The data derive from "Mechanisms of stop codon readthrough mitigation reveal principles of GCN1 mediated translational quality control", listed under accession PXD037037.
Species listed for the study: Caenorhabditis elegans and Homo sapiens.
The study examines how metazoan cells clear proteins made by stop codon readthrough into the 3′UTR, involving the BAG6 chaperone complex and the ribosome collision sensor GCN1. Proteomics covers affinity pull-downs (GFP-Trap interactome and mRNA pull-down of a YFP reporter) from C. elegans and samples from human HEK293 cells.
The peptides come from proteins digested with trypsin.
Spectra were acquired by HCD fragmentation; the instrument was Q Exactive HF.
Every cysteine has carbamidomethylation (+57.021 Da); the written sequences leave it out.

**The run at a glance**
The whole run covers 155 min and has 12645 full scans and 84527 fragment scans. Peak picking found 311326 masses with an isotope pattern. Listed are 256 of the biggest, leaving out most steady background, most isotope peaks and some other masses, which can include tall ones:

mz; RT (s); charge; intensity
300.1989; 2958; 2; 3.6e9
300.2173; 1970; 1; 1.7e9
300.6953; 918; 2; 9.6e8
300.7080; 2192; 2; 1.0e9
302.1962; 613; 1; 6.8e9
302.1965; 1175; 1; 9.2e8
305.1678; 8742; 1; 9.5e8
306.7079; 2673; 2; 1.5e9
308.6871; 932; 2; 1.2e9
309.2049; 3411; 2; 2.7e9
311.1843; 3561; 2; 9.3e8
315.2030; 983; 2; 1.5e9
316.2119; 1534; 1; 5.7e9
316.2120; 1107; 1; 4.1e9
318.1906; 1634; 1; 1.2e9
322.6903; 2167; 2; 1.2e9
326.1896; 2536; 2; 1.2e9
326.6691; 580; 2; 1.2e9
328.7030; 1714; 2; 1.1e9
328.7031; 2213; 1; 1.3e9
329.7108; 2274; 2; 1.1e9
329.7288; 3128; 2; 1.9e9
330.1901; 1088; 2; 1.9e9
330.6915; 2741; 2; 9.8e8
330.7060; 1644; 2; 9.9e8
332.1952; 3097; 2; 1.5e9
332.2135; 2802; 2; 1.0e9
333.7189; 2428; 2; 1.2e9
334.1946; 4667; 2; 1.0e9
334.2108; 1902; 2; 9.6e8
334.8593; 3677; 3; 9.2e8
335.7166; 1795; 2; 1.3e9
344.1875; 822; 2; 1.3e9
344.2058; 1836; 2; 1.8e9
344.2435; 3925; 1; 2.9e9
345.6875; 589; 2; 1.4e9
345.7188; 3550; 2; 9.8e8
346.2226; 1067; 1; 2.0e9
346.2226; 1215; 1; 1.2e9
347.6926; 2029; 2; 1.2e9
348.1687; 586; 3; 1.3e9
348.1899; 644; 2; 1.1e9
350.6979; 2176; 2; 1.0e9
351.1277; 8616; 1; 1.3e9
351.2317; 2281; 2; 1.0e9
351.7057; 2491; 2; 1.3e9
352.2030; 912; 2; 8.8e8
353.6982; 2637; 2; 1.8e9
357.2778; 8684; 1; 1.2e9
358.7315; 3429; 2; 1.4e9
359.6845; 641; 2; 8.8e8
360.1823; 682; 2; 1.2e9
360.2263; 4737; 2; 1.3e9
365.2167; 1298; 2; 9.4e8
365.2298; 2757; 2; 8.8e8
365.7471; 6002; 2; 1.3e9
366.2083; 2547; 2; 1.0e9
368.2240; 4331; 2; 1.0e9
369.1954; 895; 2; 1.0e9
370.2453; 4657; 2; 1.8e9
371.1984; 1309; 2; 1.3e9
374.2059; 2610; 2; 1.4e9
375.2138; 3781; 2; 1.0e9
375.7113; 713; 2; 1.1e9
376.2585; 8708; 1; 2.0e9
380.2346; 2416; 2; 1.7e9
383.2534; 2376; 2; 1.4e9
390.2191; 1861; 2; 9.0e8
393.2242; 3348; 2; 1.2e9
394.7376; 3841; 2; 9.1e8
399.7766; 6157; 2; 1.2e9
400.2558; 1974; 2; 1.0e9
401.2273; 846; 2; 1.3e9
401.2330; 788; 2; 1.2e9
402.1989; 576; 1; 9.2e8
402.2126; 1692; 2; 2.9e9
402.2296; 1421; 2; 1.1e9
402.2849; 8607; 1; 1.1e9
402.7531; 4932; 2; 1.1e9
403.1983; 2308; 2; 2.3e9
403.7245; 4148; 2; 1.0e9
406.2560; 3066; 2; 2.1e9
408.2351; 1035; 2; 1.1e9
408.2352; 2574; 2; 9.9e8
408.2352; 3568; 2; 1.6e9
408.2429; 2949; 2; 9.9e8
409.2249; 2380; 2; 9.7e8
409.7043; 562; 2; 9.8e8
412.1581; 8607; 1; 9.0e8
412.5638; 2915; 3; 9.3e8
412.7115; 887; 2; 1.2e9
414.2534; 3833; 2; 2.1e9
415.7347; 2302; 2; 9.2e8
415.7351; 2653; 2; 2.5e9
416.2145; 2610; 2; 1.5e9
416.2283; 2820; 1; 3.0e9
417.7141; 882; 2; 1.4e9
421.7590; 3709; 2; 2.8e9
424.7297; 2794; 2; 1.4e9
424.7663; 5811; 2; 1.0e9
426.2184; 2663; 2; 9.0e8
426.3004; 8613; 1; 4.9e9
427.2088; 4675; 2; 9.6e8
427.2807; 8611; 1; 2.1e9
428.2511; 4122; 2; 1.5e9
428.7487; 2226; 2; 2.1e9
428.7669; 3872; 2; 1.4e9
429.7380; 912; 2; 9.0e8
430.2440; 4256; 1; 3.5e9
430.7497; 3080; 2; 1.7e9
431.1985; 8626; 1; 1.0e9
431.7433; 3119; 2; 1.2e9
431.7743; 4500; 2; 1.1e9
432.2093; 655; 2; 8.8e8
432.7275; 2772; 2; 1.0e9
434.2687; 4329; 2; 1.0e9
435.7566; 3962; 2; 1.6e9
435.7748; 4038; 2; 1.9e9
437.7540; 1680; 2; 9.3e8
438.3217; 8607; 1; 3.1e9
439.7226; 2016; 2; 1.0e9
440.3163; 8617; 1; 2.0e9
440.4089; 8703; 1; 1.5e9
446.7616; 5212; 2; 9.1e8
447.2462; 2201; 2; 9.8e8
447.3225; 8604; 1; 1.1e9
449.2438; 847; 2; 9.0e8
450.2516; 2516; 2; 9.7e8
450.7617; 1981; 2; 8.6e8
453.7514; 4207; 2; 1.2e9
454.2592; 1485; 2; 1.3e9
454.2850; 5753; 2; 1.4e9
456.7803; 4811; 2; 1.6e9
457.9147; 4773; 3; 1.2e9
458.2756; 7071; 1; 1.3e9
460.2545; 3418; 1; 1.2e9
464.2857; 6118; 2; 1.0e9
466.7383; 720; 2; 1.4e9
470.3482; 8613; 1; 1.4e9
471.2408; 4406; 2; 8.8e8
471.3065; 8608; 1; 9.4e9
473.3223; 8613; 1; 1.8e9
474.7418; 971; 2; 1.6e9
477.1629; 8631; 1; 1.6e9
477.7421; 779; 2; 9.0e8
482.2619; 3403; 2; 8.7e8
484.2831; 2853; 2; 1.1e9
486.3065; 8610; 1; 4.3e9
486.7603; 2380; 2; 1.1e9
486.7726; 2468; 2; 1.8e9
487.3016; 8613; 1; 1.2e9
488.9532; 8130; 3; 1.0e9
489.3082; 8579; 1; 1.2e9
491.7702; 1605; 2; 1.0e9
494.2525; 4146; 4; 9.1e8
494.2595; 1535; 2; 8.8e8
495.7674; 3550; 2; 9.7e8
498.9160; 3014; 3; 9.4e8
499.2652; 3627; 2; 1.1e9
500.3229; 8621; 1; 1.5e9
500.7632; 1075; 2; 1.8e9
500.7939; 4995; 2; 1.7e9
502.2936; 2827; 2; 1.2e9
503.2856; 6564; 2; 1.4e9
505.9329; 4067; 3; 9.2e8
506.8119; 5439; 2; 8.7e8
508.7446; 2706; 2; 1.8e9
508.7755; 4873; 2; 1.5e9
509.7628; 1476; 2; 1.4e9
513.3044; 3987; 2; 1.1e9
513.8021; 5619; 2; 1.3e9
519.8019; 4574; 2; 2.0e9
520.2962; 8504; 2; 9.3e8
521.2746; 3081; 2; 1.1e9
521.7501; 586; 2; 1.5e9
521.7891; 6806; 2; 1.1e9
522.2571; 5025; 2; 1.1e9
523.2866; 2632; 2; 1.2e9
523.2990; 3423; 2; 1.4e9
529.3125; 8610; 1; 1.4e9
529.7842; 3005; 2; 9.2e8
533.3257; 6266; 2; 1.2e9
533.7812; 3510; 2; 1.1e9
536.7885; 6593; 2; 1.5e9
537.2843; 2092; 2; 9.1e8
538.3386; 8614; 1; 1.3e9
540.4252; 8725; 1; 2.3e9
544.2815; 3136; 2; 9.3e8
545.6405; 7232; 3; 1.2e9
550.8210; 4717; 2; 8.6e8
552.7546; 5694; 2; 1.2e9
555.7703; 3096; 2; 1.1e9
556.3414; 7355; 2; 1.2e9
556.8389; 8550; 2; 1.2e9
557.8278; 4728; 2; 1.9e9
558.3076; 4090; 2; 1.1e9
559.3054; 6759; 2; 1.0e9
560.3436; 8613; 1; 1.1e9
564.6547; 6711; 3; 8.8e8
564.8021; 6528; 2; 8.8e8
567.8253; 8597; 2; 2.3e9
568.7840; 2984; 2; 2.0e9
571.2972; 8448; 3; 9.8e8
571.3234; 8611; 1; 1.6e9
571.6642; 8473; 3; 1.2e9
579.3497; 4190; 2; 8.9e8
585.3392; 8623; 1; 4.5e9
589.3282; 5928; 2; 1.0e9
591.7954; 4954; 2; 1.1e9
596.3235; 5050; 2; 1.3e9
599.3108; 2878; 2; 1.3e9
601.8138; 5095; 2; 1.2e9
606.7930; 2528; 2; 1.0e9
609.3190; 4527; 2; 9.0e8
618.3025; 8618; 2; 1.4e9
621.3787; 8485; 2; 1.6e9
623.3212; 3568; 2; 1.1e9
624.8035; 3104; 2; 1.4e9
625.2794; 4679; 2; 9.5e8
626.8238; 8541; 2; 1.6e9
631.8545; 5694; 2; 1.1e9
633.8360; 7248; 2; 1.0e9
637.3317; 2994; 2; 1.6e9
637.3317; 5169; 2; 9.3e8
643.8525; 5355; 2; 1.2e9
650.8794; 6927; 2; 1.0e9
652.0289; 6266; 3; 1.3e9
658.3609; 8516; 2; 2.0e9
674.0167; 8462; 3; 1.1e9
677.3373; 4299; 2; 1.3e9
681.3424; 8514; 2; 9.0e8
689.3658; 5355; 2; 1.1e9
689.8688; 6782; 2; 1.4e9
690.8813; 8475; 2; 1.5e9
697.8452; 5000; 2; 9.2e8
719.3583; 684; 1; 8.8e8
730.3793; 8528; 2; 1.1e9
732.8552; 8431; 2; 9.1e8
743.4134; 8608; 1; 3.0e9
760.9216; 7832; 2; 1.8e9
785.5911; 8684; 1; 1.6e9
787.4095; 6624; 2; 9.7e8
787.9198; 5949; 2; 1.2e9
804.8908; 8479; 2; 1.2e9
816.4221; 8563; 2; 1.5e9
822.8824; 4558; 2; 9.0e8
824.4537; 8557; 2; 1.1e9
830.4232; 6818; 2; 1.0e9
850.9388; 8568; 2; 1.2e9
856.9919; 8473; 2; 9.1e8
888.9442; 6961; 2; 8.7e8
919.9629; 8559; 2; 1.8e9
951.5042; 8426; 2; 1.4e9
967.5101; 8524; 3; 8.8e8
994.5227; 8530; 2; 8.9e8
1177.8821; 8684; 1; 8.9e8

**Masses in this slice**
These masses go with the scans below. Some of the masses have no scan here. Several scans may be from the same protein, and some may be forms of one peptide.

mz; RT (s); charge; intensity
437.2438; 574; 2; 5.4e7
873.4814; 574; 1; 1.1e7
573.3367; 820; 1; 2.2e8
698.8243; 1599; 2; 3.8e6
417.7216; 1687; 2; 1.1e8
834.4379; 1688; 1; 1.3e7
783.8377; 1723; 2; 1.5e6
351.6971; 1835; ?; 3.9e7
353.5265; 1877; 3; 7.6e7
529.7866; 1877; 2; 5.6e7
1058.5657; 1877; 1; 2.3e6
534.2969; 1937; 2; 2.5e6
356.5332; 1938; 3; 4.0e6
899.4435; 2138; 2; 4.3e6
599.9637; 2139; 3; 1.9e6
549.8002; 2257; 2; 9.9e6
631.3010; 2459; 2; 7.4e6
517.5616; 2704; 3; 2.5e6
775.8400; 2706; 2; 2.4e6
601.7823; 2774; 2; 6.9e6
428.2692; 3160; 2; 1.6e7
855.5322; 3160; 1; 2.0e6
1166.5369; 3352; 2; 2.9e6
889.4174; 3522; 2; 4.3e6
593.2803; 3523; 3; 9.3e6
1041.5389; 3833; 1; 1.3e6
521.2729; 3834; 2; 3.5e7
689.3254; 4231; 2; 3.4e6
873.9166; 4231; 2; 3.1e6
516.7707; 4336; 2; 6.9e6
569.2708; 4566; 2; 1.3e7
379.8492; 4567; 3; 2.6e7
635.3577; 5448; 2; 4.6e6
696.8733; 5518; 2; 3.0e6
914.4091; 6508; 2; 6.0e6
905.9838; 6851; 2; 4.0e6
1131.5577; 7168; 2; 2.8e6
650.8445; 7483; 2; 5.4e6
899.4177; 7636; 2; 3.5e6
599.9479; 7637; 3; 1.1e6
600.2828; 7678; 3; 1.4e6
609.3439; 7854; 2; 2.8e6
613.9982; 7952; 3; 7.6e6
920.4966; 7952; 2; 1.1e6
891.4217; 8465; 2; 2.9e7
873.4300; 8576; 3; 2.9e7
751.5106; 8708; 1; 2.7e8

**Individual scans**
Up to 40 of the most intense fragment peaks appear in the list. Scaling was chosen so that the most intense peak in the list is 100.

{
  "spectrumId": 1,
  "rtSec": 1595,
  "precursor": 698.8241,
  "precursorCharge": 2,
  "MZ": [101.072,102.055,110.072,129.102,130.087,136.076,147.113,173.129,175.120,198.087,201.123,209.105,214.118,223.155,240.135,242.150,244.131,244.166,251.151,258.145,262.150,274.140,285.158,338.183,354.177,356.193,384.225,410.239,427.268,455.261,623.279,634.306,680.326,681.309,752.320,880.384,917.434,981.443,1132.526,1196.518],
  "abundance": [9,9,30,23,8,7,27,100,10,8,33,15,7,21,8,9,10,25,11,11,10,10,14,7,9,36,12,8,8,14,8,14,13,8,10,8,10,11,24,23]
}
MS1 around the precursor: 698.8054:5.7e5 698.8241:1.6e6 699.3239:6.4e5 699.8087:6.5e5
Peptide matches: {"TVGSATQEM[+15.9949]DVSR": "99%"}
Assigned peaks: 101.072 = imm. Q, 102.055 = imm. E, 173.129 = a2, 175.120 = y1, 201.123 = b2, 240.135 = b3-H2O, 244.131 = VGS internal, 258.145 = b3, 262.150 = y2, 623.279 = y5, 752.320 = y6, 880.384 = y7, 917.434 = y8-CH4SO, 1132.526 = y11-CH4SO, 1196.518 = y11

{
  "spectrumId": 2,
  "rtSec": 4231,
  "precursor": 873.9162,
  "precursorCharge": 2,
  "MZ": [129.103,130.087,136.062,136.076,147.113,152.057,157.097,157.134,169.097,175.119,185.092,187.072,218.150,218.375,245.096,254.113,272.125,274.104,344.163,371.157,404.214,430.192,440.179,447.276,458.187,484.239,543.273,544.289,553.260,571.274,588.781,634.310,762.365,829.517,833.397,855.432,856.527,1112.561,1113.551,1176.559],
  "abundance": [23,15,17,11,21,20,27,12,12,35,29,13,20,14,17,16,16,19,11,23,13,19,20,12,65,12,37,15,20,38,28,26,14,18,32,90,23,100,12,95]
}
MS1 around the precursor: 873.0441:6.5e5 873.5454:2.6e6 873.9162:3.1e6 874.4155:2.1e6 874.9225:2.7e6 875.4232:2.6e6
Peptide matches: {"SPSGELPM[+15.9949]VAQTEGEAK": "90%", "SPSGELP[+15.9949]MVAQTEGEAK": "10%"}
Assigned peaks for the first candidate: 129.103 = y1-H2O, 130.087 = y1-NH3, 147.113 = y1, 157.097 = a2, 185.092 = b2, 187.072 = GE internal, 218.150 = y2, 245.096 = PM[+15.9949] internal, 254.113 = b3-H2O, 272.125 = b3, 274.104 = SGE internal, 344.163 = PM[+15.9949]V internal, 371.157 = PSGE internal, 404.214 = y4, 430.192 = a5, 440.179 = b5-H2O, 458.187 = b5, 484.239 = PSGEL internal, 553.260 = b6-H2O, 571.274 = b6, 588.781 = y11^2, 634.310 = y6, 762.365 = y7, 833.397 = y8, 1112.561 = y11-CH4SO, 1176.559 = y11

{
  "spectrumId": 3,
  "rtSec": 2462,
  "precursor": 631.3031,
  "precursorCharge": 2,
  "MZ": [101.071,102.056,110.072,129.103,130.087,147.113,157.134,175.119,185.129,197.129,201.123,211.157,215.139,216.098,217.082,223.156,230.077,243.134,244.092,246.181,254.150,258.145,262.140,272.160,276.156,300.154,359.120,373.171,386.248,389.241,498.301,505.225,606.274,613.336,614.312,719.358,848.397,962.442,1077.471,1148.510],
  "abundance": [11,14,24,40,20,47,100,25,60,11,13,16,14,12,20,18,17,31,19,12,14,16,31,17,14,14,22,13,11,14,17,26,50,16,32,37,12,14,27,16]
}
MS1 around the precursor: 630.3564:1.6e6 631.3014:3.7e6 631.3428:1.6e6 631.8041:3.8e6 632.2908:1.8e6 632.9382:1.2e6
Peptide matches: {"LADNELTNEDK": "99%"}
Assigned peaks: 102.056 = imm. E, 129.103 = y1-H2O, 130.087 = y1-NH3, 147.113 = y1, 157.134 = a2, 185.129 = b2, 197.129 = LT-H2O internal, 215.139 = LT internal, 216.098 = TN internal, 230.077 = DN internal, 243.134 = EL internal, 244.092 = NE internal, 262.140 = y2, 272.160 = a3, 300.154 = b3, 359.120 = DNE internal, 373.171 = y3-H2O, 505.225 = y4, 606.274 = y5, 719.358 = y6, 848.397 = y7, 962.442 = y8, 1077.471 = y9, 1148.510 = y10

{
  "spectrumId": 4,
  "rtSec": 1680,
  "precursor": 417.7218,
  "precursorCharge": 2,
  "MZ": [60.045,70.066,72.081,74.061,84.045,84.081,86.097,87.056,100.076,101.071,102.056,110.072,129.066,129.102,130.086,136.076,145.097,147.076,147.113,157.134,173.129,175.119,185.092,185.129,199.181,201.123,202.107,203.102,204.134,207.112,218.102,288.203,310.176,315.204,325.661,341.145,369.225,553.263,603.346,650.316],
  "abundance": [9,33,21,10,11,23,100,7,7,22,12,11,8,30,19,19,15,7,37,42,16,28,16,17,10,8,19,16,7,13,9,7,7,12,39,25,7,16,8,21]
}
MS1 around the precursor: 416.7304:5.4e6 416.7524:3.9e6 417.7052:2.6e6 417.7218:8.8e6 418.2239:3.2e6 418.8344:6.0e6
Peptide matches: {"LAPDQYK": "90%"}
Assigned peaks: 70.066 = imm. P, 84.045 = imm. Q-NH3, 84.081 = imm. K-NH3, 86.097 = imm. L/I, 101.071 = imm. Q, 129.102 = y1-H2O, 130.086 = y1-NH3, 136.076 = imm. Y, 147.113 = y1, 157.134 = a2, 185.129 = b2, 310.176 = y2, 325.661 = y5^2, 341.145 = PDQ internal, 553.263 = y4, 650.316 = y5

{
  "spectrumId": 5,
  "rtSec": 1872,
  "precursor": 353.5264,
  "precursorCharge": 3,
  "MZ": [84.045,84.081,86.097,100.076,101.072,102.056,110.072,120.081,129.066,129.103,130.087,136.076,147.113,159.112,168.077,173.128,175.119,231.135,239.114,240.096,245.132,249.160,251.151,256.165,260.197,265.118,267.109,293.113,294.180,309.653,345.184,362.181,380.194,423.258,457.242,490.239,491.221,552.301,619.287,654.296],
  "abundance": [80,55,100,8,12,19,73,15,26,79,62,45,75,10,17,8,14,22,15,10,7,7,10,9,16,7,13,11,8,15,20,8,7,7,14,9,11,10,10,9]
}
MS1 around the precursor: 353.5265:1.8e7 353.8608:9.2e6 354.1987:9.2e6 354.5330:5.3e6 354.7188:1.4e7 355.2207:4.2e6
Peptide matches: {"QQLHEYIK": "99%"}
Assigned peaks: 84.045 = imm. E-H2O, 84.081 = imm. K-NH3, 86.097 = imm. L/I, 101.072 = a1, 102.056 = imm. E, 110.072 = imm. H, 129.103 = y1-H2O, 130.087 = y1-NH3, 136.076 = imm. Y, 147.113 = y1, 239.114 = b2-H2O, 240.096 = b2-NH3, 245.132 = b4-H2O^2, 251.151 = LH internal, 260.197 = y2, 265.118 = EY-CO internal, 267.109 = HE internal, 293.113 = EY internal, 309.653 = b5-H2O^2, 345.184 = y5^2, 362.181 = LHE-H2O internal, 380.194 = LHE internal, 423.258 = y3, 457.242 = y7-NH3^2, 490.239 = b4-NH3, 552.301 = y4, 619.287 = b5-NH3

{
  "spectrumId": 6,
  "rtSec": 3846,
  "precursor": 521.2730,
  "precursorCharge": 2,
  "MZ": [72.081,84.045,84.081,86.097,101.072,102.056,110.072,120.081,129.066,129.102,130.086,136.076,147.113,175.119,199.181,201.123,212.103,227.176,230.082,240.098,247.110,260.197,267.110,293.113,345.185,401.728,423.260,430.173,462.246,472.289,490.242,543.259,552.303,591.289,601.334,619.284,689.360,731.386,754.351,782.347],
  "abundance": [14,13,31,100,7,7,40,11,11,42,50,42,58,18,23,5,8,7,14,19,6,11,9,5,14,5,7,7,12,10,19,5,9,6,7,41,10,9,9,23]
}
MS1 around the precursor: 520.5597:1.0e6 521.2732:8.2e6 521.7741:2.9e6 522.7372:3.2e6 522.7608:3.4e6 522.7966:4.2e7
Relative to scan 5, the neutral mass is about 17.03 Da lighter. The peaks in common include that scan's y1, y2, y3, y4 and y5^2.
Peptide matches: {"[-17.0265]-QQLHEYIK": "99%"}
Assigned peaks: 84.045 = a1, 84.081 = imm. K-NH3, 86.097 = imm. L/I, 101.072 = imm. Q, 102.056 = imm. E, 110.072 = imm. H, 129.102 = y1-H2O, 130.086 = y1-NH3, 136.076 = imm. Y, 147.113 = y1, 212.103 = a2, 240.098 = b2, 260.197 = y2, 267.110 = HE internal, 293.113 = EY internal, 345.185 = y5^2, 401.728 = y6^2, 423.260 = y3, 430.173 = HEY internal, 462.246 = a4, 490.242 = b4, 543.259 = LHEY internal, 552.303 = y4, 591.289 = a5, 619.284 = b5, 689.360 = y5, 754.351 = a6, 782.347 = b6

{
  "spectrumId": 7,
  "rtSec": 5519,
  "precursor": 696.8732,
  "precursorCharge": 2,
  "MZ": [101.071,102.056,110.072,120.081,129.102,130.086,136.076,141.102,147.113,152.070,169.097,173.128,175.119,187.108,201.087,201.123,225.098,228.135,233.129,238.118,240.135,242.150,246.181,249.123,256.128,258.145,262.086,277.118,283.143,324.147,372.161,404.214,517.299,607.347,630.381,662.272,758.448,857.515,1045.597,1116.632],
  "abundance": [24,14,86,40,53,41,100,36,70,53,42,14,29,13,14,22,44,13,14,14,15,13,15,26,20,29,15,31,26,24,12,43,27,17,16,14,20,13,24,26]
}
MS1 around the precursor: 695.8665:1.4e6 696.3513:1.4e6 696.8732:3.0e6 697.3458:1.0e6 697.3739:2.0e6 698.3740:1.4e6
Peptide matches: {"YP[+15.9949]ASTVQILGAEK": "65%"}
Assigned peaks: 101.071 = imm. Q, 102.056 = imm. E, 129.102 = y1-H2O, 130.086 = y1-NH3, 136.076 = imm. Y, 147.113 = y1, 173.128 = TV-CO internal, 201.087 = AE internal, 201.123 = TV internal, 228.135 = VQ internal, 242.150 = QI internal, 249.123 = a2, 258.145 = y2-H2O, 277.118 = b2, 404.214 = y4, 517.299 = y5, 630.381 = y6, 758.448 = y7, 857.515 = y8, 1045.597 = y10, 1116.632 = y11

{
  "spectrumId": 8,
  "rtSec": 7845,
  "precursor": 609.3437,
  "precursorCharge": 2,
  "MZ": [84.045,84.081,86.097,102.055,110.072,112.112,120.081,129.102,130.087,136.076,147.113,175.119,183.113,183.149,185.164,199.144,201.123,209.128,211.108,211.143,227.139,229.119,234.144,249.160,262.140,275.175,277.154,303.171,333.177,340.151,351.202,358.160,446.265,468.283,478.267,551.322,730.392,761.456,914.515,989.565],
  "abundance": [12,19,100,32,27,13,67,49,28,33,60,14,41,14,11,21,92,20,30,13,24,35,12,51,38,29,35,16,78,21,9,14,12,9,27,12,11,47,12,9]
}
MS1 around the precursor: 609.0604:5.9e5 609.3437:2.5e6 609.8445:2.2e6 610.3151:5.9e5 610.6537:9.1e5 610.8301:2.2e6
Peptide matches: {"EVEVPLGTVFK": "99%"}
Assigned peaks: 84.045 = imm. E-H2O, 84.081 = imm. K-NH3, 86.097 = imm. L/I, 102.055 = a1, 120.081 = imm. F, 129.102 = y1-H2O, 130.087 = y1-NH3, 147.113 = y1, 183.149 = PL-CO internal, 201.123 = a2, 211.108 = b2-H2O, 211.143 = PL internal, 229.119 = b2, 277.154 = y2-NH3, 340.151 = b3-H2O, 358.160 = b3, 468.283 = PLGTV internal, 551.322 = y5, 761.456 = y7, 989.565 = y9

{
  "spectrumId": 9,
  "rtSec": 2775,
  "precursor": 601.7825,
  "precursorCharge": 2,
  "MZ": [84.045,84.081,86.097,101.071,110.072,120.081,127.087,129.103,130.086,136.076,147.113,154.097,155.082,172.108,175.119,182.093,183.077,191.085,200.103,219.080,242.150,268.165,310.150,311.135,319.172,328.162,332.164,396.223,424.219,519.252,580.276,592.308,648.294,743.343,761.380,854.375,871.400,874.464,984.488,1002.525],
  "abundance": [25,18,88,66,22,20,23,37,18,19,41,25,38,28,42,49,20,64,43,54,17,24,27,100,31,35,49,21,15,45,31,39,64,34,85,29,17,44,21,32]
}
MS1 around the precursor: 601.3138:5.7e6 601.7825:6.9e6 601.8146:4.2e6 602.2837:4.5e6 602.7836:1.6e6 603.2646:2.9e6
Peptide matches: {"M[+15.9949]AIQYGTGSMK": "99%"}
Assigned peaks: 84.045 = imm. Q-NH3, 84.081 = imm. K-NH3, 86.097 = imm. L/I, 101.071 = imm. Q, 129.103 = y1-H2O, 130.086 = y1-NH3, 136.076 = imm. Y, 147.113 = y1, 155.082 = b2-CH4SO, 191.085 = a2, 219.080 = b2, 268.165 = b3-CH4SO, 332.164 = b3, 396.223 = b4-CH4SO, 580.276 = y6, 743.343 = y7, 854.375 = y8-NH3, 871.400 = y8, 984.488 = y9

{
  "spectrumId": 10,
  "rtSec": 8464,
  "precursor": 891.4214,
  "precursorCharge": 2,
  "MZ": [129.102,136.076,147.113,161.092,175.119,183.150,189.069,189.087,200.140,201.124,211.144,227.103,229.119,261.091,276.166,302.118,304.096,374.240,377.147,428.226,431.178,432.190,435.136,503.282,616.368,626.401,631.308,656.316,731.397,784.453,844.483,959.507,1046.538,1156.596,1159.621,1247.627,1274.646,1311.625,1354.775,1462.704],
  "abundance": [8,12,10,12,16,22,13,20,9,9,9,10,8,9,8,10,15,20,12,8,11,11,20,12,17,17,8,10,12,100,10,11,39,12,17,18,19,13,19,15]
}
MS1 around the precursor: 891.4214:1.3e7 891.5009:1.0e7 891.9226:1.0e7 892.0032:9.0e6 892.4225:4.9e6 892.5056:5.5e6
Peptide matches: {"TSMGMDISDLDLENIK": "99%"}
Assigned peaks: 129.102 = y1-H2O, 147.113 = y1, 161.092 = a2, 189.087 = b2, 302.118 = b3-H2O, 304.096 = GMD internal, 374.240 = y3, 377.147 = b4, 431.178 = DISD internal, 435.136 = MGMD internal, 503.282 = y4, 616.368 = y5, 731.397 = y6, 844.483 = y7, 959.507 = y8, 1046.538 = y9, 1159.621 = y10, 1274.646 = y11, 1462.704 = y13

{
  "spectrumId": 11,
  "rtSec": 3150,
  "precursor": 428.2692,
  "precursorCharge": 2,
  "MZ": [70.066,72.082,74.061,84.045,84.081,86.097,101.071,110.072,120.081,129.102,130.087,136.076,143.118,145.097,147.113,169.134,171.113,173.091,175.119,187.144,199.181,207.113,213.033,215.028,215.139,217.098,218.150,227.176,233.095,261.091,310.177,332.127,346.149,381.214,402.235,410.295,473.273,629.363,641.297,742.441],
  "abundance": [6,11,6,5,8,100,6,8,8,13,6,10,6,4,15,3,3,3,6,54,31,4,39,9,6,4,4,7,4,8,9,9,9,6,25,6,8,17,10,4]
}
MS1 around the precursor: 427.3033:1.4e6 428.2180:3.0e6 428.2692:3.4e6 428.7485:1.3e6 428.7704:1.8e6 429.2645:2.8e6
Peptide matches: {"ILGVAPSAK": "99%"}
Assigned peaks: 70.066 = imm. P, 72.082 = imm. V, 84.081 = imm. K-NH3, 86.097 = imm. L/I, 129.102 = y1-H2O, 130.087 = y1-NH3, 143.118 = LG-CO internal, 147.113 = y1, 171.113 = LG internal, 199.181 = a2, 218.150 = y2, 227.176 = b2, 402.235 = y4, 473.273 = y5, 629.363 = y7, 742.441 = y8

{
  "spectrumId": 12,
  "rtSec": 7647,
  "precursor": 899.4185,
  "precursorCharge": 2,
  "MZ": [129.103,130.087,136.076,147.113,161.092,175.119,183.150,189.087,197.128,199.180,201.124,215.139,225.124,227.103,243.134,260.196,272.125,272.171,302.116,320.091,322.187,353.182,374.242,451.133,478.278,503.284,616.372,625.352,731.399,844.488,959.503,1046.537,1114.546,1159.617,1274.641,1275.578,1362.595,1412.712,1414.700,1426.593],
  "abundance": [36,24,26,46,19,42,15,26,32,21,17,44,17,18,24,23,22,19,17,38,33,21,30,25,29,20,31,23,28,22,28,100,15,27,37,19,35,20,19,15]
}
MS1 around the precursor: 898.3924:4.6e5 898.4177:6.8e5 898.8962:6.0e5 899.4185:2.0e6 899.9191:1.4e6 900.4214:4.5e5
Against scan 10, this peptide measures about 15.99 Da heavier. Shared peaks include scan 10's y4, y5, y6, y7, y8, y9, y10 and y11.
Peptide matches: {"TSMGM[+15.9949]DISDLDLENIK": "98%"}
Assigned peaks: 129.103 = y1-H2O, 130.087 = y1-NH3, 147.113 = y1, 161.092 = a2, 189.087 = b2, 201.124 = IS internal, 215.139 = LE-CO internal, 225.124 = LE-H2O internal, 243.134 = LE internal, 260.196 = y2, 302.116 = b3-H2O, 320.091 = GM[+15.9949]D internal, 374.242 = y3, 451.133 = MGM[+15.9949]D internal, 503.284 = y4, 616.372 = y5, 731.399 = y6, 844.488 = y7, 959.503 = y8, 1046.537 = y9, 1159.617 = y10, 1274.641 = y11, 1414.700 = y13-CH4SO

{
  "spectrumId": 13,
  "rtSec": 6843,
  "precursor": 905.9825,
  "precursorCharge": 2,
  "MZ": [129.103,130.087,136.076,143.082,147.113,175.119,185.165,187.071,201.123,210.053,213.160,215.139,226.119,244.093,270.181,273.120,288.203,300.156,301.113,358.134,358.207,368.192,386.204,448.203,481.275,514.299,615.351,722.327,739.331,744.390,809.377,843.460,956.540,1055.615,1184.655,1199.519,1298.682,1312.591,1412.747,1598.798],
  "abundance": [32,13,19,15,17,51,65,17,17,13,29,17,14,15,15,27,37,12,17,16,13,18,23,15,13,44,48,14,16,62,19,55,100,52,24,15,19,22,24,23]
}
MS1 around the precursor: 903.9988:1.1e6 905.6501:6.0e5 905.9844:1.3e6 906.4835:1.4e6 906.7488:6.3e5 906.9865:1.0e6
Peptide matches: {"VIGENNEVLVETPEIR": "99%"}
Assigned peaks: 175.119 = y1, 185.165 = a2, 187.071 = GE internal, 213.160 = b2, 244.093 = EN internal, 270.181 = b3, 288.203 = y2, 300.156 = IGE internal, 301.113 = GEN internal, 358.134 = ENN internal, 514.299 = y4, 615.351 = y5, 739.331 = b7-NH3, 744.390 = y6, 843.460 = y7, 956.540 = y8, 1055.615 = y9, 1184.655 = y10, 1298.682 = y11, 1412.747 = y12, 1598.798 = y14

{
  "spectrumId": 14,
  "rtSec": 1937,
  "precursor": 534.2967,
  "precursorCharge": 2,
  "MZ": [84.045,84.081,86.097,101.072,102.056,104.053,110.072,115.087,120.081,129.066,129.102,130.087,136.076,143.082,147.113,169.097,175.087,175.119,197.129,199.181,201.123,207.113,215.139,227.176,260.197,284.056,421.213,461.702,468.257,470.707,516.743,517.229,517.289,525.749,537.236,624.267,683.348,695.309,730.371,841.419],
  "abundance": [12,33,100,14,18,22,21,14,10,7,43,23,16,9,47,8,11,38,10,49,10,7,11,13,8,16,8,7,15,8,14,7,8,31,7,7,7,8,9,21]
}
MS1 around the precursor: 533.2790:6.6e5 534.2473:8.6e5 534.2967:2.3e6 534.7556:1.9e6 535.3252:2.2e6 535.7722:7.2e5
Peptide matches: {"LLSAGHDNLK": "90%"}
Assigned peaks: 84.081 = imm. K-NH3, 86.097 = imm. L/I, 101.072 = AG-CO internal, 110.072 = imm. H, 129.066 = AG internal, 129.102 = y1-H2O, 130.087 = y1-NH3, 147.113 = y1, 199.181 = a2, 201.123 = LS internal, 227.176 = b2, 260.197 = y2, 421.213 = y8^2, 683.348 = y6, 841.419 = y8

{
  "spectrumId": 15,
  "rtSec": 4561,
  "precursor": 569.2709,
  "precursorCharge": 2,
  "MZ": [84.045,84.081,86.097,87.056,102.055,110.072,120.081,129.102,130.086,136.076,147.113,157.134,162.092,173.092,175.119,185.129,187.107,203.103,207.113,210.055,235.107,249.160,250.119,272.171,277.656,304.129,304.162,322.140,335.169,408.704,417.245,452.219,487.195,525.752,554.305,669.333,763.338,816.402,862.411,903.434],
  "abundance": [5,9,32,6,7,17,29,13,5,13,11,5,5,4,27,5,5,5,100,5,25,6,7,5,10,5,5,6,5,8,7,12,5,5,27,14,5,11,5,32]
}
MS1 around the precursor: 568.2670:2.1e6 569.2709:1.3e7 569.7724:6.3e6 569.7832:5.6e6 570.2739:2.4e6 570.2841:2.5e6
Peptide matches: {"SFSFDHLER": "99%"}
Assigned peaks: 84.045 = imm. E-H2O, 86.097 = imm. L/I, 102.055 = imm. E, 110.072 = imm. H, 120.081 = imm. F, 175.119 = y1, 207.113 = a2, 235.107 = b2, 277.656 = y4^2, 304.129 = b3-H2O, 304.162 = y2, 322.140 = b3, 335.169 = y5^2, 408.704 = y6^2, 417.245 = y3, 452.219 = y7^2, 487.195 = SFDH internal, 525.752 = y8^2, 554.305 = y4, 669.333 = y5, 816.402 = y6, 903.434 = y7

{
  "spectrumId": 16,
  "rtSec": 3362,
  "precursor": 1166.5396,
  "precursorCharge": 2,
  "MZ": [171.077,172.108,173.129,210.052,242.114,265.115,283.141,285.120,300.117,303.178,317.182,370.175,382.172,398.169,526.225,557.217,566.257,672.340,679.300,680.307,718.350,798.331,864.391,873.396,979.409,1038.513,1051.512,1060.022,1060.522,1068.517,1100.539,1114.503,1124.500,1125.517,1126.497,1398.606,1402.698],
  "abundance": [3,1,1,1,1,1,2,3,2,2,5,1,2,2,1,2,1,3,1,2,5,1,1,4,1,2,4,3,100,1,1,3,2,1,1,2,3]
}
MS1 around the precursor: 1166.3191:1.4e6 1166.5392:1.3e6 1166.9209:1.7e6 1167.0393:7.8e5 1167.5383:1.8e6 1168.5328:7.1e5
Peptide matches: no peptide assigned

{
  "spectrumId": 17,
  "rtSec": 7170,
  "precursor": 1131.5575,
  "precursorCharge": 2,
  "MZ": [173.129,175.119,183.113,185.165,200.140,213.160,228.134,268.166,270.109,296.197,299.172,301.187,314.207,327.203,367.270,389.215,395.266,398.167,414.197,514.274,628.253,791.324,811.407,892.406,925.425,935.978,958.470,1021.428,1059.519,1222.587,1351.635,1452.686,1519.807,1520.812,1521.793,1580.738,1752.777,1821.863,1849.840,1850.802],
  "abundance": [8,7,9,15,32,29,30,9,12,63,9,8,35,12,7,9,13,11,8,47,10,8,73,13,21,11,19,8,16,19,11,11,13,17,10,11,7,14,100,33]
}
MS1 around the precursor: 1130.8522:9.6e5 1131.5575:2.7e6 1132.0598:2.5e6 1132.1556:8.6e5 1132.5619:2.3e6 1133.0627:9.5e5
Peptide matches: {"VLTVPGDQTEYTFPAEPNQR": "99%"}
Assigned peaks: 175.119 = y1, 185.165 = a2, 213.160 = b2, 270.109 = PGD internal, 296.197 = b3-H2O, 314.207 = b3, 395.266 = b4-H2O, 398.167 = PGDQ internal, 514.274 = y4, 811.407 = y7, 925.425 = y16^2, 958.470 = y8, 1059.519 = y9, 1222.587 = y10, 1351.635 = y11, 1452.686 = y12, 1580.738 = y13, 1752.777 = y15, 1849.840 = y16

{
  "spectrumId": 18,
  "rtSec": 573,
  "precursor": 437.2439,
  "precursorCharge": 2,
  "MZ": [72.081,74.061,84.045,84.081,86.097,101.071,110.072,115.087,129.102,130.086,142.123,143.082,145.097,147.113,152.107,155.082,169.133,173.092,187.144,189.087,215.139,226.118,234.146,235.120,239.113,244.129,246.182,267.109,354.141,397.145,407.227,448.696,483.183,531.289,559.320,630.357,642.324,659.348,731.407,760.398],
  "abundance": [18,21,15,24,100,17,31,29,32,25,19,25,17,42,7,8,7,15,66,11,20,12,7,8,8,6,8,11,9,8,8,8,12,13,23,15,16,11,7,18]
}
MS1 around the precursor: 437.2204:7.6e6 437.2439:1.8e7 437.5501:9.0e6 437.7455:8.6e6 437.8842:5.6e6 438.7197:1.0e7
Peptide matches: {"AATAAQNVK": "99%"}
Assigned peaks: 72.081 = imm. V, 74.061 = imm. T, 84.045 = imm. Q-NH3, 84.081 = imm. K-NH3, 101.071 = imm. Q, 115.087 = a2, 129.102 = y1-H2O, 130.086 = y1-NH3, 143.082 = b2, 147.113 = y1, 226.118 = b3-H2O, 244.129 = b3, 246.182 = y2, 559.320 = y5, 630.357 = y6, 731.407 = y7

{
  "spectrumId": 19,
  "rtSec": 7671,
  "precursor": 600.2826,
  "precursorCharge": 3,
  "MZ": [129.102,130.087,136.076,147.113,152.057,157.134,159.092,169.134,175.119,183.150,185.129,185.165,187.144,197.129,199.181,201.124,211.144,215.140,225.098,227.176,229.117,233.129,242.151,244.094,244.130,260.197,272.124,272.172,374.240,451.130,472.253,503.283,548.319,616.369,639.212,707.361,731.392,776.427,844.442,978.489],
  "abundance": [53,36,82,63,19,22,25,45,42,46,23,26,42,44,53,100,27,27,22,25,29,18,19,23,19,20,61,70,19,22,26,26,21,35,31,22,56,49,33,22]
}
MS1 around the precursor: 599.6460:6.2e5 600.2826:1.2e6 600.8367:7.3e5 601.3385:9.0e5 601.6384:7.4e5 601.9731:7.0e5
Peptide matches: {"TSM[+15.9949]GMDISDLDLENIK via the M+1 peak": "50%", "TSMGM[+15.9949]DISDLDLENIK via the M+1 peak": "35%"}
Assigned peaks for the first candidate: 129.102 = y1-H2O, 130.087 = y1-NH3, 147.113 = y1, 260.197 = y2, 272.124 = b3-CH4SO, 374.240 = y3, 503.283 = y4, 616.369 = y5, 639.212 = b6, 731.392 = y6

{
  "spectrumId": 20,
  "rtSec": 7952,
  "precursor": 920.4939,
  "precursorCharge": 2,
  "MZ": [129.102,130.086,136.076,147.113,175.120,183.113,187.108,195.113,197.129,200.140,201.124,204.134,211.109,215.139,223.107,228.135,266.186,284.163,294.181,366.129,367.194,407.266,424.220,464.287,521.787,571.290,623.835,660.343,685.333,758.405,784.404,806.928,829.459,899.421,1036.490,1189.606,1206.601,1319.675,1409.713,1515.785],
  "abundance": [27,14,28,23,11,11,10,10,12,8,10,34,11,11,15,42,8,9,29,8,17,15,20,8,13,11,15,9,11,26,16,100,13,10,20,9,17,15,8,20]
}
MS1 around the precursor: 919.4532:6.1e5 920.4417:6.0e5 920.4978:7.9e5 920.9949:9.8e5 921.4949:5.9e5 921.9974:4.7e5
Peptide matches: {"LNPPVLGLHDVNFGYGK": "99%"}
Assigned peaks: 129.102 = y1-H2O, 130.086 = y1-NH3, 136.076 = imm. Y, 147.113 = y1, 187.108 = y2-NH3, 195.113 = PP internal, 197.129 = PV internal, 200.140 = a2, 204.134 = y2, 211.109 = b2-NH3, 228.135 = b2, 294.181 = PPV internal, 367.194 = y3, 407.266 = PPVL internal, 424.220 = y4, 464.287 = PPVLG internal, 571.290 = y5, 660.343 = y12^2, 685.333 = y6, 758.405 = y14^2, 784.404 = y7, 806.928 = y15^2, 899.421 = y8, 1036.490 = y9, 1206.601 = y11, 1319.675 = y12, 1515.785 = y14

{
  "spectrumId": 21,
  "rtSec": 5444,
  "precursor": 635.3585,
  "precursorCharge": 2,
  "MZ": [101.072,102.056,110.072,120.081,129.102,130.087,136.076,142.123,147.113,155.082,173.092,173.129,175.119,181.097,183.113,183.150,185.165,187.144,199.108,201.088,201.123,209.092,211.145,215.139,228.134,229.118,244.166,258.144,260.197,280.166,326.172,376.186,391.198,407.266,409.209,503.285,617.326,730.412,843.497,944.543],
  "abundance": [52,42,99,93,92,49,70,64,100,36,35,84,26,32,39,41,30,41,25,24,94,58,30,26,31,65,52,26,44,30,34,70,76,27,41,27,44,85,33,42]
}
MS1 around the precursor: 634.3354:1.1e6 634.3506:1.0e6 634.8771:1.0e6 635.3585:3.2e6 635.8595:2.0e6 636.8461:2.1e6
Peptide matches: {"EPVTLLNVQEK": "99%"}
Assigned peaks: 101.072 = imm. Q, 102.056 = a1, 129.102 = y1-H2O, 130.087 = y1-NH3, 147.113 = y1, 199.108 = a2, 209.092 = b2-H2O, 258.144 = y2-H2O, 326.172 = b3, 409.209 = b4-H2O, 503.285 = y4, 617.326 = y5, 730.412 = y6, 843.497 = y7, 944.543 = y8

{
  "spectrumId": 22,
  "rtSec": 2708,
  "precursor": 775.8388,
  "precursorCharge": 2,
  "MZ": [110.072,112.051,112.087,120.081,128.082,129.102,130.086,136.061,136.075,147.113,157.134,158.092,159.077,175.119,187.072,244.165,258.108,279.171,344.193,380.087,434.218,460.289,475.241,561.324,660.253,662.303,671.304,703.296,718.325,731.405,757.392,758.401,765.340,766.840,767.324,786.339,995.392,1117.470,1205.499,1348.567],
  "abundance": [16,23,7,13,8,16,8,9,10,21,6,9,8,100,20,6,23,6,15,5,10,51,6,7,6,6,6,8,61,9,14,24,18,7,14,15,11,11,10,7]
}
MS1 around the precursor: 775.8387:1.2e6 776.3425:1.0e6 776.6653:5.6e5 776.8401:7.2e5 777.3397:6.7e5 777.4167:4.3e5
Peptide matches: {"DAAAARDDAMECVR": "99%"}
Assigned peaks: 112.087 = imm. R-NH3, 158.092 = y1-NH3, 159.077 = a2, 175.119 = y1, 187.072 = b2, 258.108 = b3, 434.218 = y3, 718.325 = y13^2, 765.340 = y6, 766.840 = prec-H2O^2, 767.324 = prec-NH3^2, 786.339 = b8, 995.392 = y8, 1205.499 = y10-NH3

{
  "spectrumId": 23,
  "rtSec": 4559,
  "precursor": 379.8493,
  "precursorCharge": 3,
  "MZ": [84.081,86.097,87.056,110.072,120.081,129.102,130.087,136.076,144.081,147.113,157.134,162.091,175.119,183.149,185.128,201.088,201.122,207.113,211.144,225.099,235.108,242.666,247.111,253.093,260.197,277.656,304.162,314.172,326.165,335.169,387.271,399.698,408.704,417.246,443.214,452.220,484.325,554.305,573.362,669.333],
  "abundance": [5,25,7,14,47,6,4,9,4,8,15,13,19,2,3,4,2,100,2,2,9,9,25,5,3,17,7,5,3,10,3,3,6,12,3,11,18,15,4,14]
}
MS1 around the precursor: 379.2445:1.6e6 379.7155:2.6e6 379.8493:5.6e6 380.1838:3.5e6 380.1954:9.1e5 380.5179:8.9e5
The same neutral mass as scan 15, in a different charge state and at about the same time. The peaks in common include that scan's y2, y3, y4, y4^2, y5, y5^2, y6^2 and y7^2.
Peptide matches: {"SFSFDHLER": "99%"}
Assigned peaks: 86.097 = imm. L/I, 110.072 = imm. H, 120.081 = imm. F, 175.119 = y1, 207.113 = a2, 225.099 = DH-CO internal, 235.108 = b2, 253.093 = DH internal, 277.656 = y4^2, 304.162 = y2, 326.165 = y5-H2O^2, 335.169 = y5^2, 399.698 = y6-H2O^2, 408.704 = y6^2, 417.246 = y3, 443.214 = y7-H2O^2, 452.220 = y7^2, 554.305 = y4, 669.333 = y5

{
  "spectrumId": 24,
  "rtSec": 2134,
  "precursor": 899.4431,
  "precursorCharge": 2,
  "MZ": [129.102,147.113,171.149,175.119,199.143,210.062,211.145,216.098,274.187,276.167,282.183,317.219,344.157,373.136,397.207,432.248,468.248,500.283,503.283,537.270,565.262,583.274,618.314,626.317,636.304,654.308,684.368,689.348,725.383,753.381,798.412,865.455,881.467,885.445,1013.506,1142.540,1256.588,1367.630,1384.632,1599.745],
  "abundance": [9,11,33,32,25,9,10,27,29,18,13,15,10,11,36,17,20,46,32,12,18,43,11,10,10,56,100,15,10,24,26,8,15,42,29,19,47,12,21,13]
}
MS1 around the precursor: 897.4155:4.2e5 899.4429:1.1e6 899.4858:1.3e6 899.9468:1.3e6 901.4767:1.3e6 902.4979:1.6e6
Peptide matches: {"VVSQQNEQSNPSPEVR": "99%"}
Assigned peaks: 171.149 = a2, 175.119 = y1, 199.143 = b2, 216.098 = SQ internal, 274.187 = y2, 344.157 = SQQ internal, 397.207 = b4-NH3, 500.283 = y4, 684.368 = y6, 798.412 = y7, 885.445 = y8, 1013.506 = y9, 1142.540 = y10, 1256.588 = y11, 1367.630 = y12-NH3, 1384.632 = y12, 1599.745 = y14

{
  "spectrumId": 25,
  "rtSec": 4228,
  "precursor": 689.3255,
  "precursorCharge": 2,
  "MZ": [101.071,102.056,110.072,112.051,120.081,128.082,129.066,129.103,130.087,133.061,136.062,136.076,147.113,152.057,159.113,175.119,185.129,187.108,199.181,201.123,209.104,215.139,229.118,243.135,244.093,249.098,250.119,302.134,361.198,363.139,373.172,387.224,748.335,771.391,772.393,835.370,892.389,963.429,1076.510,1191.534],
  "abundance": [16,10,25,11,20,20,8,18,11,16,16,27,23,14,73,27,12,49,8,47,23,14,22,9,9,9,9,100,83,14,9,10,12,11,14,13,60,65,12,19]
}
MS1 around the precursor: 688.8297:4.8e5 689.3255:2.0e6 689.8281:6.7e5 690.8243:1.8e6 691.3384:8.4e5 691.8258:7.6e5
Peptide matches: {"SVDIAGSSQGDWR": "99%"}
Assigned peaks: 101.071 = imm. Q, 129.066 = AG internal, 159.113 = a2, 175.119 = y1, 185.129 = IA internal, 187.108 = b2, 201.123 = DI-CO internal, 229.118 = DI internal, 302.134 = b3, 361.198 = y2, 748.335 = y6, 835.370 = y7, 892.389 = y8, 963.429 = y9, 1076.510 = y10, 1191.534 = y11

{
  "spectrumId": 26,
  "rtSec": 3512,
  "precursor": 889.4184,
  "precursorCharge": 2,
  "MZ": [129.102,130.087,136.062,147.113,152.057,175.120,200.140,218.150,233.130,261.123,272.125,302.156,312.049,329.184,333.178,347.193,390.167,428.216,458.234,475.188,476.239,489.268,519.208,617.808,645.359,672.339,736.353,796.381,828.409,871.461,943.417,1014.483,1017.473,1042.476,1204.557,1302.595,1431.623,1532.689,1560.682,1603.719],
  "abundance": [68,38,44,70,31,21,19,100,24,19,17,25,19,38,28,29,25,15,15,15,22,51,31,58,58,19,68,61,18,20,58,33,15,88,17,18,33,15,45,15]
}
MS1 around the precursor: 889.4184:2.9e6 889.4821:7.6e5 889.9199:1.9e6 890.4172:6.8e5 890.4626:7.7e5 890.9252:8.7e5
Peptide matches: {"ADLEDQRDVPYEEAK": "99%"}
Assigned peaks: 129.102 = y1-H2O, 130.087 = y1-NH3, 147.113 = y1, 200.140 = y2-H2O, 218.150 = y2, 233.130 = PY-CO internal, 261.123 = PY internal, 329.184 = y3-H2O, 347.193 = y3, 390.167 = PYE internal, 476.239 = y4, 519.208 = PYEE internal, 617.808 = y10^2, 736.353 = y6, 796.381 = y13^2, 943.417 = b8, 1014.483 = a9, 1042.476 = b9, 1302.595 = b11, 1532.689 = a13, 1560.682 = b13

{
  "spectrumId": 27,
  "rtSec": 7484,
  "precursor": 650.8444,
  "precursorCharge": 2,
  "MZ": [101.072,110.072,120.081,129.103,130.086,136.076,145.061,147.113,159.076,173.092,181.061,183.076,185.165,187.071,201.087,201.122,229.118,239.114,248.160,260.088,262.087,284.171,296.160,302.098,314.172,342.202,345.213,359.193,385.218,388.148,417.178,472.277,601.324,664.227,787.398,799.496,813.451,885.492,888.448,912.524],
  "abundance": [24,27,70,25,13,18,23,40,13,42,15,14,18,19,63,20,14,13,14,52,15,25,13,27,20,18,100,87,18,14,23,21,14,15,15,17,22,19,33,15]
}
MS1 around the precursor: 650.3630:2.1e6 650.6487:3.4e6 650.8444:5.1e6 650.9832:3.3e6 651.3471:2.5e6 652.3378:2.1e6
Peptide matches: {"EALVTWELPDK": "99%"}
Assigned peaks: 129.103 = y1-H2O, 130.086 = y1-NH3, 147.113 = y1, 173.092 = a2, 183.076 = b2-H2O, 201.087 = b2, 296.160 = b3-H2O, 314.172 = b3, 359.193 = y3, 417.178 = TWE internal, 472.277 = y4, 601.324 = y5, 787.398 = y6, 888.448 = y7

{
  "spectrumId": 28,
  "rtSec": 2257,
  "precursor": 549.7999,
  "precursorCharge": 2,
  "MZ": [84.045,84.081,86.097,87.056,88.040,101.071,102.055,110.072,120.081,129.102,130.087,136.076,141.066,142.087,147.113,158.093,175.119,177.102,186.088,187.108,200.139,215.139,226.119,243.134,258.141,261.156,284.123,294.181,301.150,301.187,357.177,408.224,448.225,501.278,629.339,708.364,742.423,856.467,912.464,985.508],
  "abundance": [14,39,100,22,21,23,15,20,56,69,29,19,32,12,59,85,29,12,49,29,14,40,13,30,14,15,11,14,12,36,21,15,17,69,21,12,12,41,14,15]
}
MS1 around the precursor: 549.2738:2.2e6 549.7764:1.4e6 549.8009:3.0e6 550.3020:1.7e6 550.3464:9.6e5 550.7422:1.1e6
Peptide matches: {"IENLQPQTR": "99%"}
Assigned peaks: 84.045 = imm. E-H2O, 86.097 = imm. L/I, 87.056 = imm. N, 101.071 = imm. Q, 102.055 = imm. E, 158.093 = y1-NH3, 175.119 = y1, 215.139 = a2, 243.134 = b2, 357.177 = b3, 501.278 = y4, 629.339 = y5, 742.423 = y6, 856.467 = y7, 985.508 = y8

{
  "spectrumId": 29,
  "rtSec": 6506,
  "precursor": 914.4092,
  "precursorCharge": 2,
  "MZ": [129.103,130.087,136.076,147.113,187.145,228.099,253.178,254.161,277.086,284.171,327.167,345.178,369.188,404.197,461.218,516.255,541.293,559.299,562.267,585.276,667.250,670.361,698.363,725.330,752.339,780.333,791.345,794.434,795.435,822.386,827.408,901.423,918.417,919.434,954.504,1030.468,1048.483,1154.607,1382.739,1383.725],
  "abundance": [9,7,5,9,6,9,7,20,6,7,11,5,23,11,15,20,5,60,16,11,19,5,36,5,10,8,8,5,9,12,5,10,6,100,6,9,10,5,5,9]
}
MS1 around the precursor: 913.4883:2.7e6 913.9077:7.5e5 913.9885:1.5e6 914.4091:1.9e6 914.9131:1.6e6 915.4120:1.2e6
Peptide matches: {"TIMEVEEM[+15.9949]EEDVTQK via the M+1 peak": "30%", "TIM[+15.9949]EVEEMEEDVTQK via the M+1 peak": "10%"}
Assigned peaks for the first candidate: 129.103 = y1-H2O, 130.087 = y1-NH3, 147.113 = y1, 187.145 = a2

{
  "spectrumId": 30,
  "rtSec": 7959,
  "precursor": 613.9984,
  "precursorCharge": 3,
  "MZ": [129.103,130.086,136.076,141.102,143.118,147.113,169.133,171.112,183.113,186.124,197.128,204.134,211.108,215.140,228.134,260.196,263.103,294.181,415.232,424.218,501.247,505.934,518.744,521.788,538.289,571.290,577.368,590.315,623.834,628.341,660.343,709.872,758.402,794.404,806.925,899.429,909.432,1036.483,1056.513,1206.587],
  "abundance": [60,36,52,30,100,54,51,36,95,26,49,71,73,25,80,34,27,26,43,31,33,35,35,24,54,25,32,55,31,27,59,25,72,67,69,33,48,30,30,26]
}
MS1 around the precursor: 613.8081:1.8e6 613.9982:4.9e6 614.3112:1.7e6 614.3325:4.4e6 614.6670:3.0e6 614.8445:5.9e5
Same neutral mass as scan 20, at another charge and at about the same time. Shared peaks include that scan's y4, y5, y8, y9, y11, y12^2, y14^2 and y15^2.
Peptide matches: {"LNPPVLGLHDVNFGYGK": "99%"}
Assigned peaks: 129.103 = y1-H2O, 130.086 = y1-NH3, 136.076 = imm. Y, 143.118 = LG-CO internal, 147.113 = y1, 169.133 = PV-CO internal, 171.112 = LG internal, 186.124 = y2-H2O, 197.128 = PV internal, 204.134 = y2, 211.108 = b2-NH3, 228.134 = b2, 294.181 = PPV internal, 424.218 = y4, 505.934 = y14^3, 518.744 = y9^2, 538.289 = y15^3, 571.290 = y5, 577.368 = PPVLGL internal, 660.343 = y12^2, 709.872 = y13^2, 758.402 = y14^2, 806.925 = y15^2, 899.429 = y8, 1036.483 = y9, 1206.587 = y11

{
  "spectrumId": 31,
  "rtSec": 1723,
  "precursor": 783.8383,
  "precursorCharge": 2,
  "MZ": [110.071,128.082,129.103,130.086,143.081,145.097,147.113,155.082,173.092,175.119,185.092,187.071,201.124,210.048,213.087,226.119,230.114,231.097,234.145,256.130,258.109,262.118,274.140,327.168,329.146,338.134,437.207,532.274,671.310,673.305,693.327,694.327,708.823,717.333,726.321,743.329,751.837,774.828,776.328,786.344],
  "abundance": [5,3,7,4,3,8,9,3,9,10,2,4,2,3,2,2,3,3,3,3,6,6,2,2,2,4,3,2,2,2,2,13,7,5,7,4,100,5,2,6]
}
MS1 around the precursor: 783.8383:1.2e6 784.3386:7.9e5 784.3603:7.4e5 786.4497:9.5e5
Compared with scan 22, the neutral mass is about 16.00 Da heavier. The peaks in common include scan 22's b2, b3, b8 and y1. Shifted by that mass, divided by the ion's charge: scan 22's y13^2 to 726.321.
Peptide matches: {"DAAAARDDAM[+15.9949]ECVR": "99%"}
Assigned peaks: 175.119 = y1, 187.071 = b2, 230.114 = a3, 258.109 = b3, 329.146 = b4, 671.310 = b7, 694.327 = y13-CH4SO^2, 717.333 = y6-CH4SO, 726.321 = y13^2, 751.837 = prec-CH4SO^2, 774.828 = prec-H2O^2, 786.344 = b8

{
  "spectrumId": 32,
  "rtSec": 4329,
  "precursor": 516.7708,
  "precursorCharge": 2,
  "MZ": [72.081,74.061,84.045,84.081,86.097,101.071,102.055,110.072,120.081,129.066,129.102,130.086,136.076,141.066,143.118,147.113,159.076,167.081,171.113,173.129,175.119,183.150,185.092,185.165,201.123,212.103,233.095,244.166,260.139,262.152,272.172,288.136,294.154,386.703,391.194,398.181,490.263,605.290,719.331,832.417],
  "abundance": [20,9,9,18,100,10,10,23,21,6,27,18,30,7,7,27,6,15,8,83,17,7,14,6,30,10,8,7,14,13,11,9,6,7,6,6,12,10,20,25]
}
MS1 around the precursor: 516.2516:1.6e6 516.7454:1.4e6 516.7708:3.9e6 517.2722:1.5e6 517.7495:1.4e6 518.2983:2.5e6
Peptide matches: {"SILNDVESR": "99%"}
Assigned peaks: 72.081 = imm. V, 84.045 = imm. E-H2O, 86.097 = imm. L/I, 102.055 = imm. E, 173.129 = a2, 175.119 = y1, 201.123 = b2, 262.152 = y2, 391.194 = y3, 490.263 = y4, 605.290 = y5, 719.331 = y6, 832.417 = y7

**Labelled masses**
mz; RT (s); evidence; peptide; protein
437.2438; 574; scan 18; AATAAQNVK; vps-13a
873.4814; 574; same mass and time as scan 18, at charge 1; AATAAQNVK; vps-13a
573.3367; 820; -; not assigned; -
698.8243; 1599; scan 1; TVGSATQEM[+15.9949]DVSR; vps-13a
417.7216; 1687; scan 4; LAPDQYK; nol-56
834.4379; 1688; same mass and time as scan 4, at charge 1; LAPDQYK; nol-56
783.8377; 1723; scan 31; DAAAARDDAM[+15.9949]ECVR; cif-1
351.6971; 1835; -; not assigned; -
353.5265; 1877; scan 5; QQLHEYIK; nol-56
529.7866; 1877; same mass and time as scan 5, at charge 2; QQLHEYIK; nol-56
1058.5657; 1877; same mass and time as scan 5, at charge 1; QQLHEYIK; nol-56
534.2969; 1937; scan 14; LLSAGHDNLK; let-805
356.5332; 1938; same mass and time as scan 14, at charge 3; LLSAGHDNLK; let-805
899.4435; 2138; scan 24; VVSQQNEQSNPSPEVR; let-805
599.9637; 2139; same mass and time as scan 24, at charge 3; VVSQQNEQSNPSPEVR; let-805
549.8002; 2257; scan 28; IENLQPQTR; let-805
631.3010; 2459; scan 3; LADNELTNEDK; eppl-1
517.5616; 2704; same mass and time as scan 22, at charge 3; DAAAARDDAMECVR; cif-1
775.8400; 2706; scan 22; DAAAARDDAMECVR; cif-1
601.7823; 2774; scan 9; M[+15.9949]AIQYGTGSMK; asp-4
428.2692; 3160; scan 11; ILGVAPSAK; dnj-21
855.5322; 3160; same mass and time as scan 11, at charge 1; ILGVAPSAK; dnj-21
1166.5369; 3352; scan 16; not assigned; -
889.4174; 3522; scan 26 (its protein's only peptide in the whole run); ADLEDQRDVPYEEAK; rab-14 (rests on one peptide)
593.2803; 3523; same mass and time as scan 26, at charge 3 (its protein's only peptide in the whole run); ADLEDQRDVPYEEAK; rab-14 (rests on one peptide)
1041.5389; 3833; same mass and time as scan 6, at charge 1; [-17.0265]-QQLHEYIK; nol-56
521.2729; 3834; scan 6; [-17.0265]-QQLHEYIK; nol-56
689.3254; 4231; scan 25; SVDIAGSSQGDWR; let-805
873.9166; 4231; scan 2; SPSGELPM[+15.9949]VAQTEGEAK (site uncertain); mtx-1
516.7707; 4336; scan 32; SILNDVESR; eppl-1
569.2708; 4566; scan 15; SFSFDHLER; cif-1
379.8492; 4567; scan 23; SFSFDHLER; cif-1
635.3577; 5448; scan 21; EPVTLLNVQEK; let-805
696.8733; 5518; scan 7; YP[+15.9949]ASTVQILGAEK (uncertain); nol-56 (or a close relative), if the peptide is right
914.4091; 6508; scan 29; TIMEVEEM[+15.9949]EEDVTQK via the M+1 peak (only a guess); vps-13a, if the peptide is right
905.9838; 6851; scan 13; VIGENNEVLVETPEIR; let-805
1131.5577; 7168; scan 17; VLTVPGDQTEYTFPAEPNQR; let-805
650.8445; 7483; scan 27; EALVTWELPDK; let-805
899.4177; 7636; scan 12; TSMGM[+15.9949]DISDLDLENIK; nol-56
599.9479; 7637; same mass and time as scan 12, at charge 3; TSMGM[+15.9949]DISDLDLENIK; nol-56
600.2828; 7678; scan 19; TSM[+15.9949]GMDISDLDLENIK via the M+1 peak (site uncertain); nol-56
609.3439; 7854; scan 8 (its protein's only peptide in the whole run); EVEVPLGTVFK; Mitochondrial ribosome-associated GTPase 2 (O45691) (rests on one peptide)
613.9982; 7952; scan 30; LNPPVLGLHDVNFGYGK; abcf-1
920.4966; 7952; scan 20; LNPPVLGLHDVNFGYGK; abcf-1
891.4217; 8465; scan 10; TSMGMDISDLDLENIK; nol-56
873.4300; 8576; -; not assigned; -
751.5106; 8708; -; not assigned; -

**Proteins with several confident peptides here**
- Scans 1 and 18: 2 peptides of Vacuolar protein sorting-associated protein 13 (vps-13a, Q94010). These scans cover residues 1027-1039 and 1186-1194 of its 3212 residues. Scan 29 may belong here too.
- Scans 3 and 32: 2 peptides of Ethanolamine-phosphate phospho-lyase homolog 1 (eppl-1, P91408). These scans cover residues 200-210 and 224-232 of its 467 residues.
- Scans 4, 5, 6, 10, 12 and 19: 3 peptides of Nucleolar protein 56 (nol-56, Q21276). These scans cover residues 206-212, 256-271 and 285-292 of its 486 residues. Scan 7 may belong here too.
- Scans 13, 14, 17, 21, 24, 25, 27 and 28: 8 peptides of Fibronectin type-III domain-containing protein (let-805, Q9UB28). These scans cover residues 111-126, 832-844, 1461-1469, 1790-1805, 1862-1881, 3049-3059, 3088-3098 and 3364-3373 of its 4450 residues.
- Scans 15, 22, 23 and 31: 2 peptides of COP9/Signalosome and eIF3 complex-shared subunit 1 (cif-1, Q94261). These scans cover residues 204-217 and 225-233 of its 390 residues.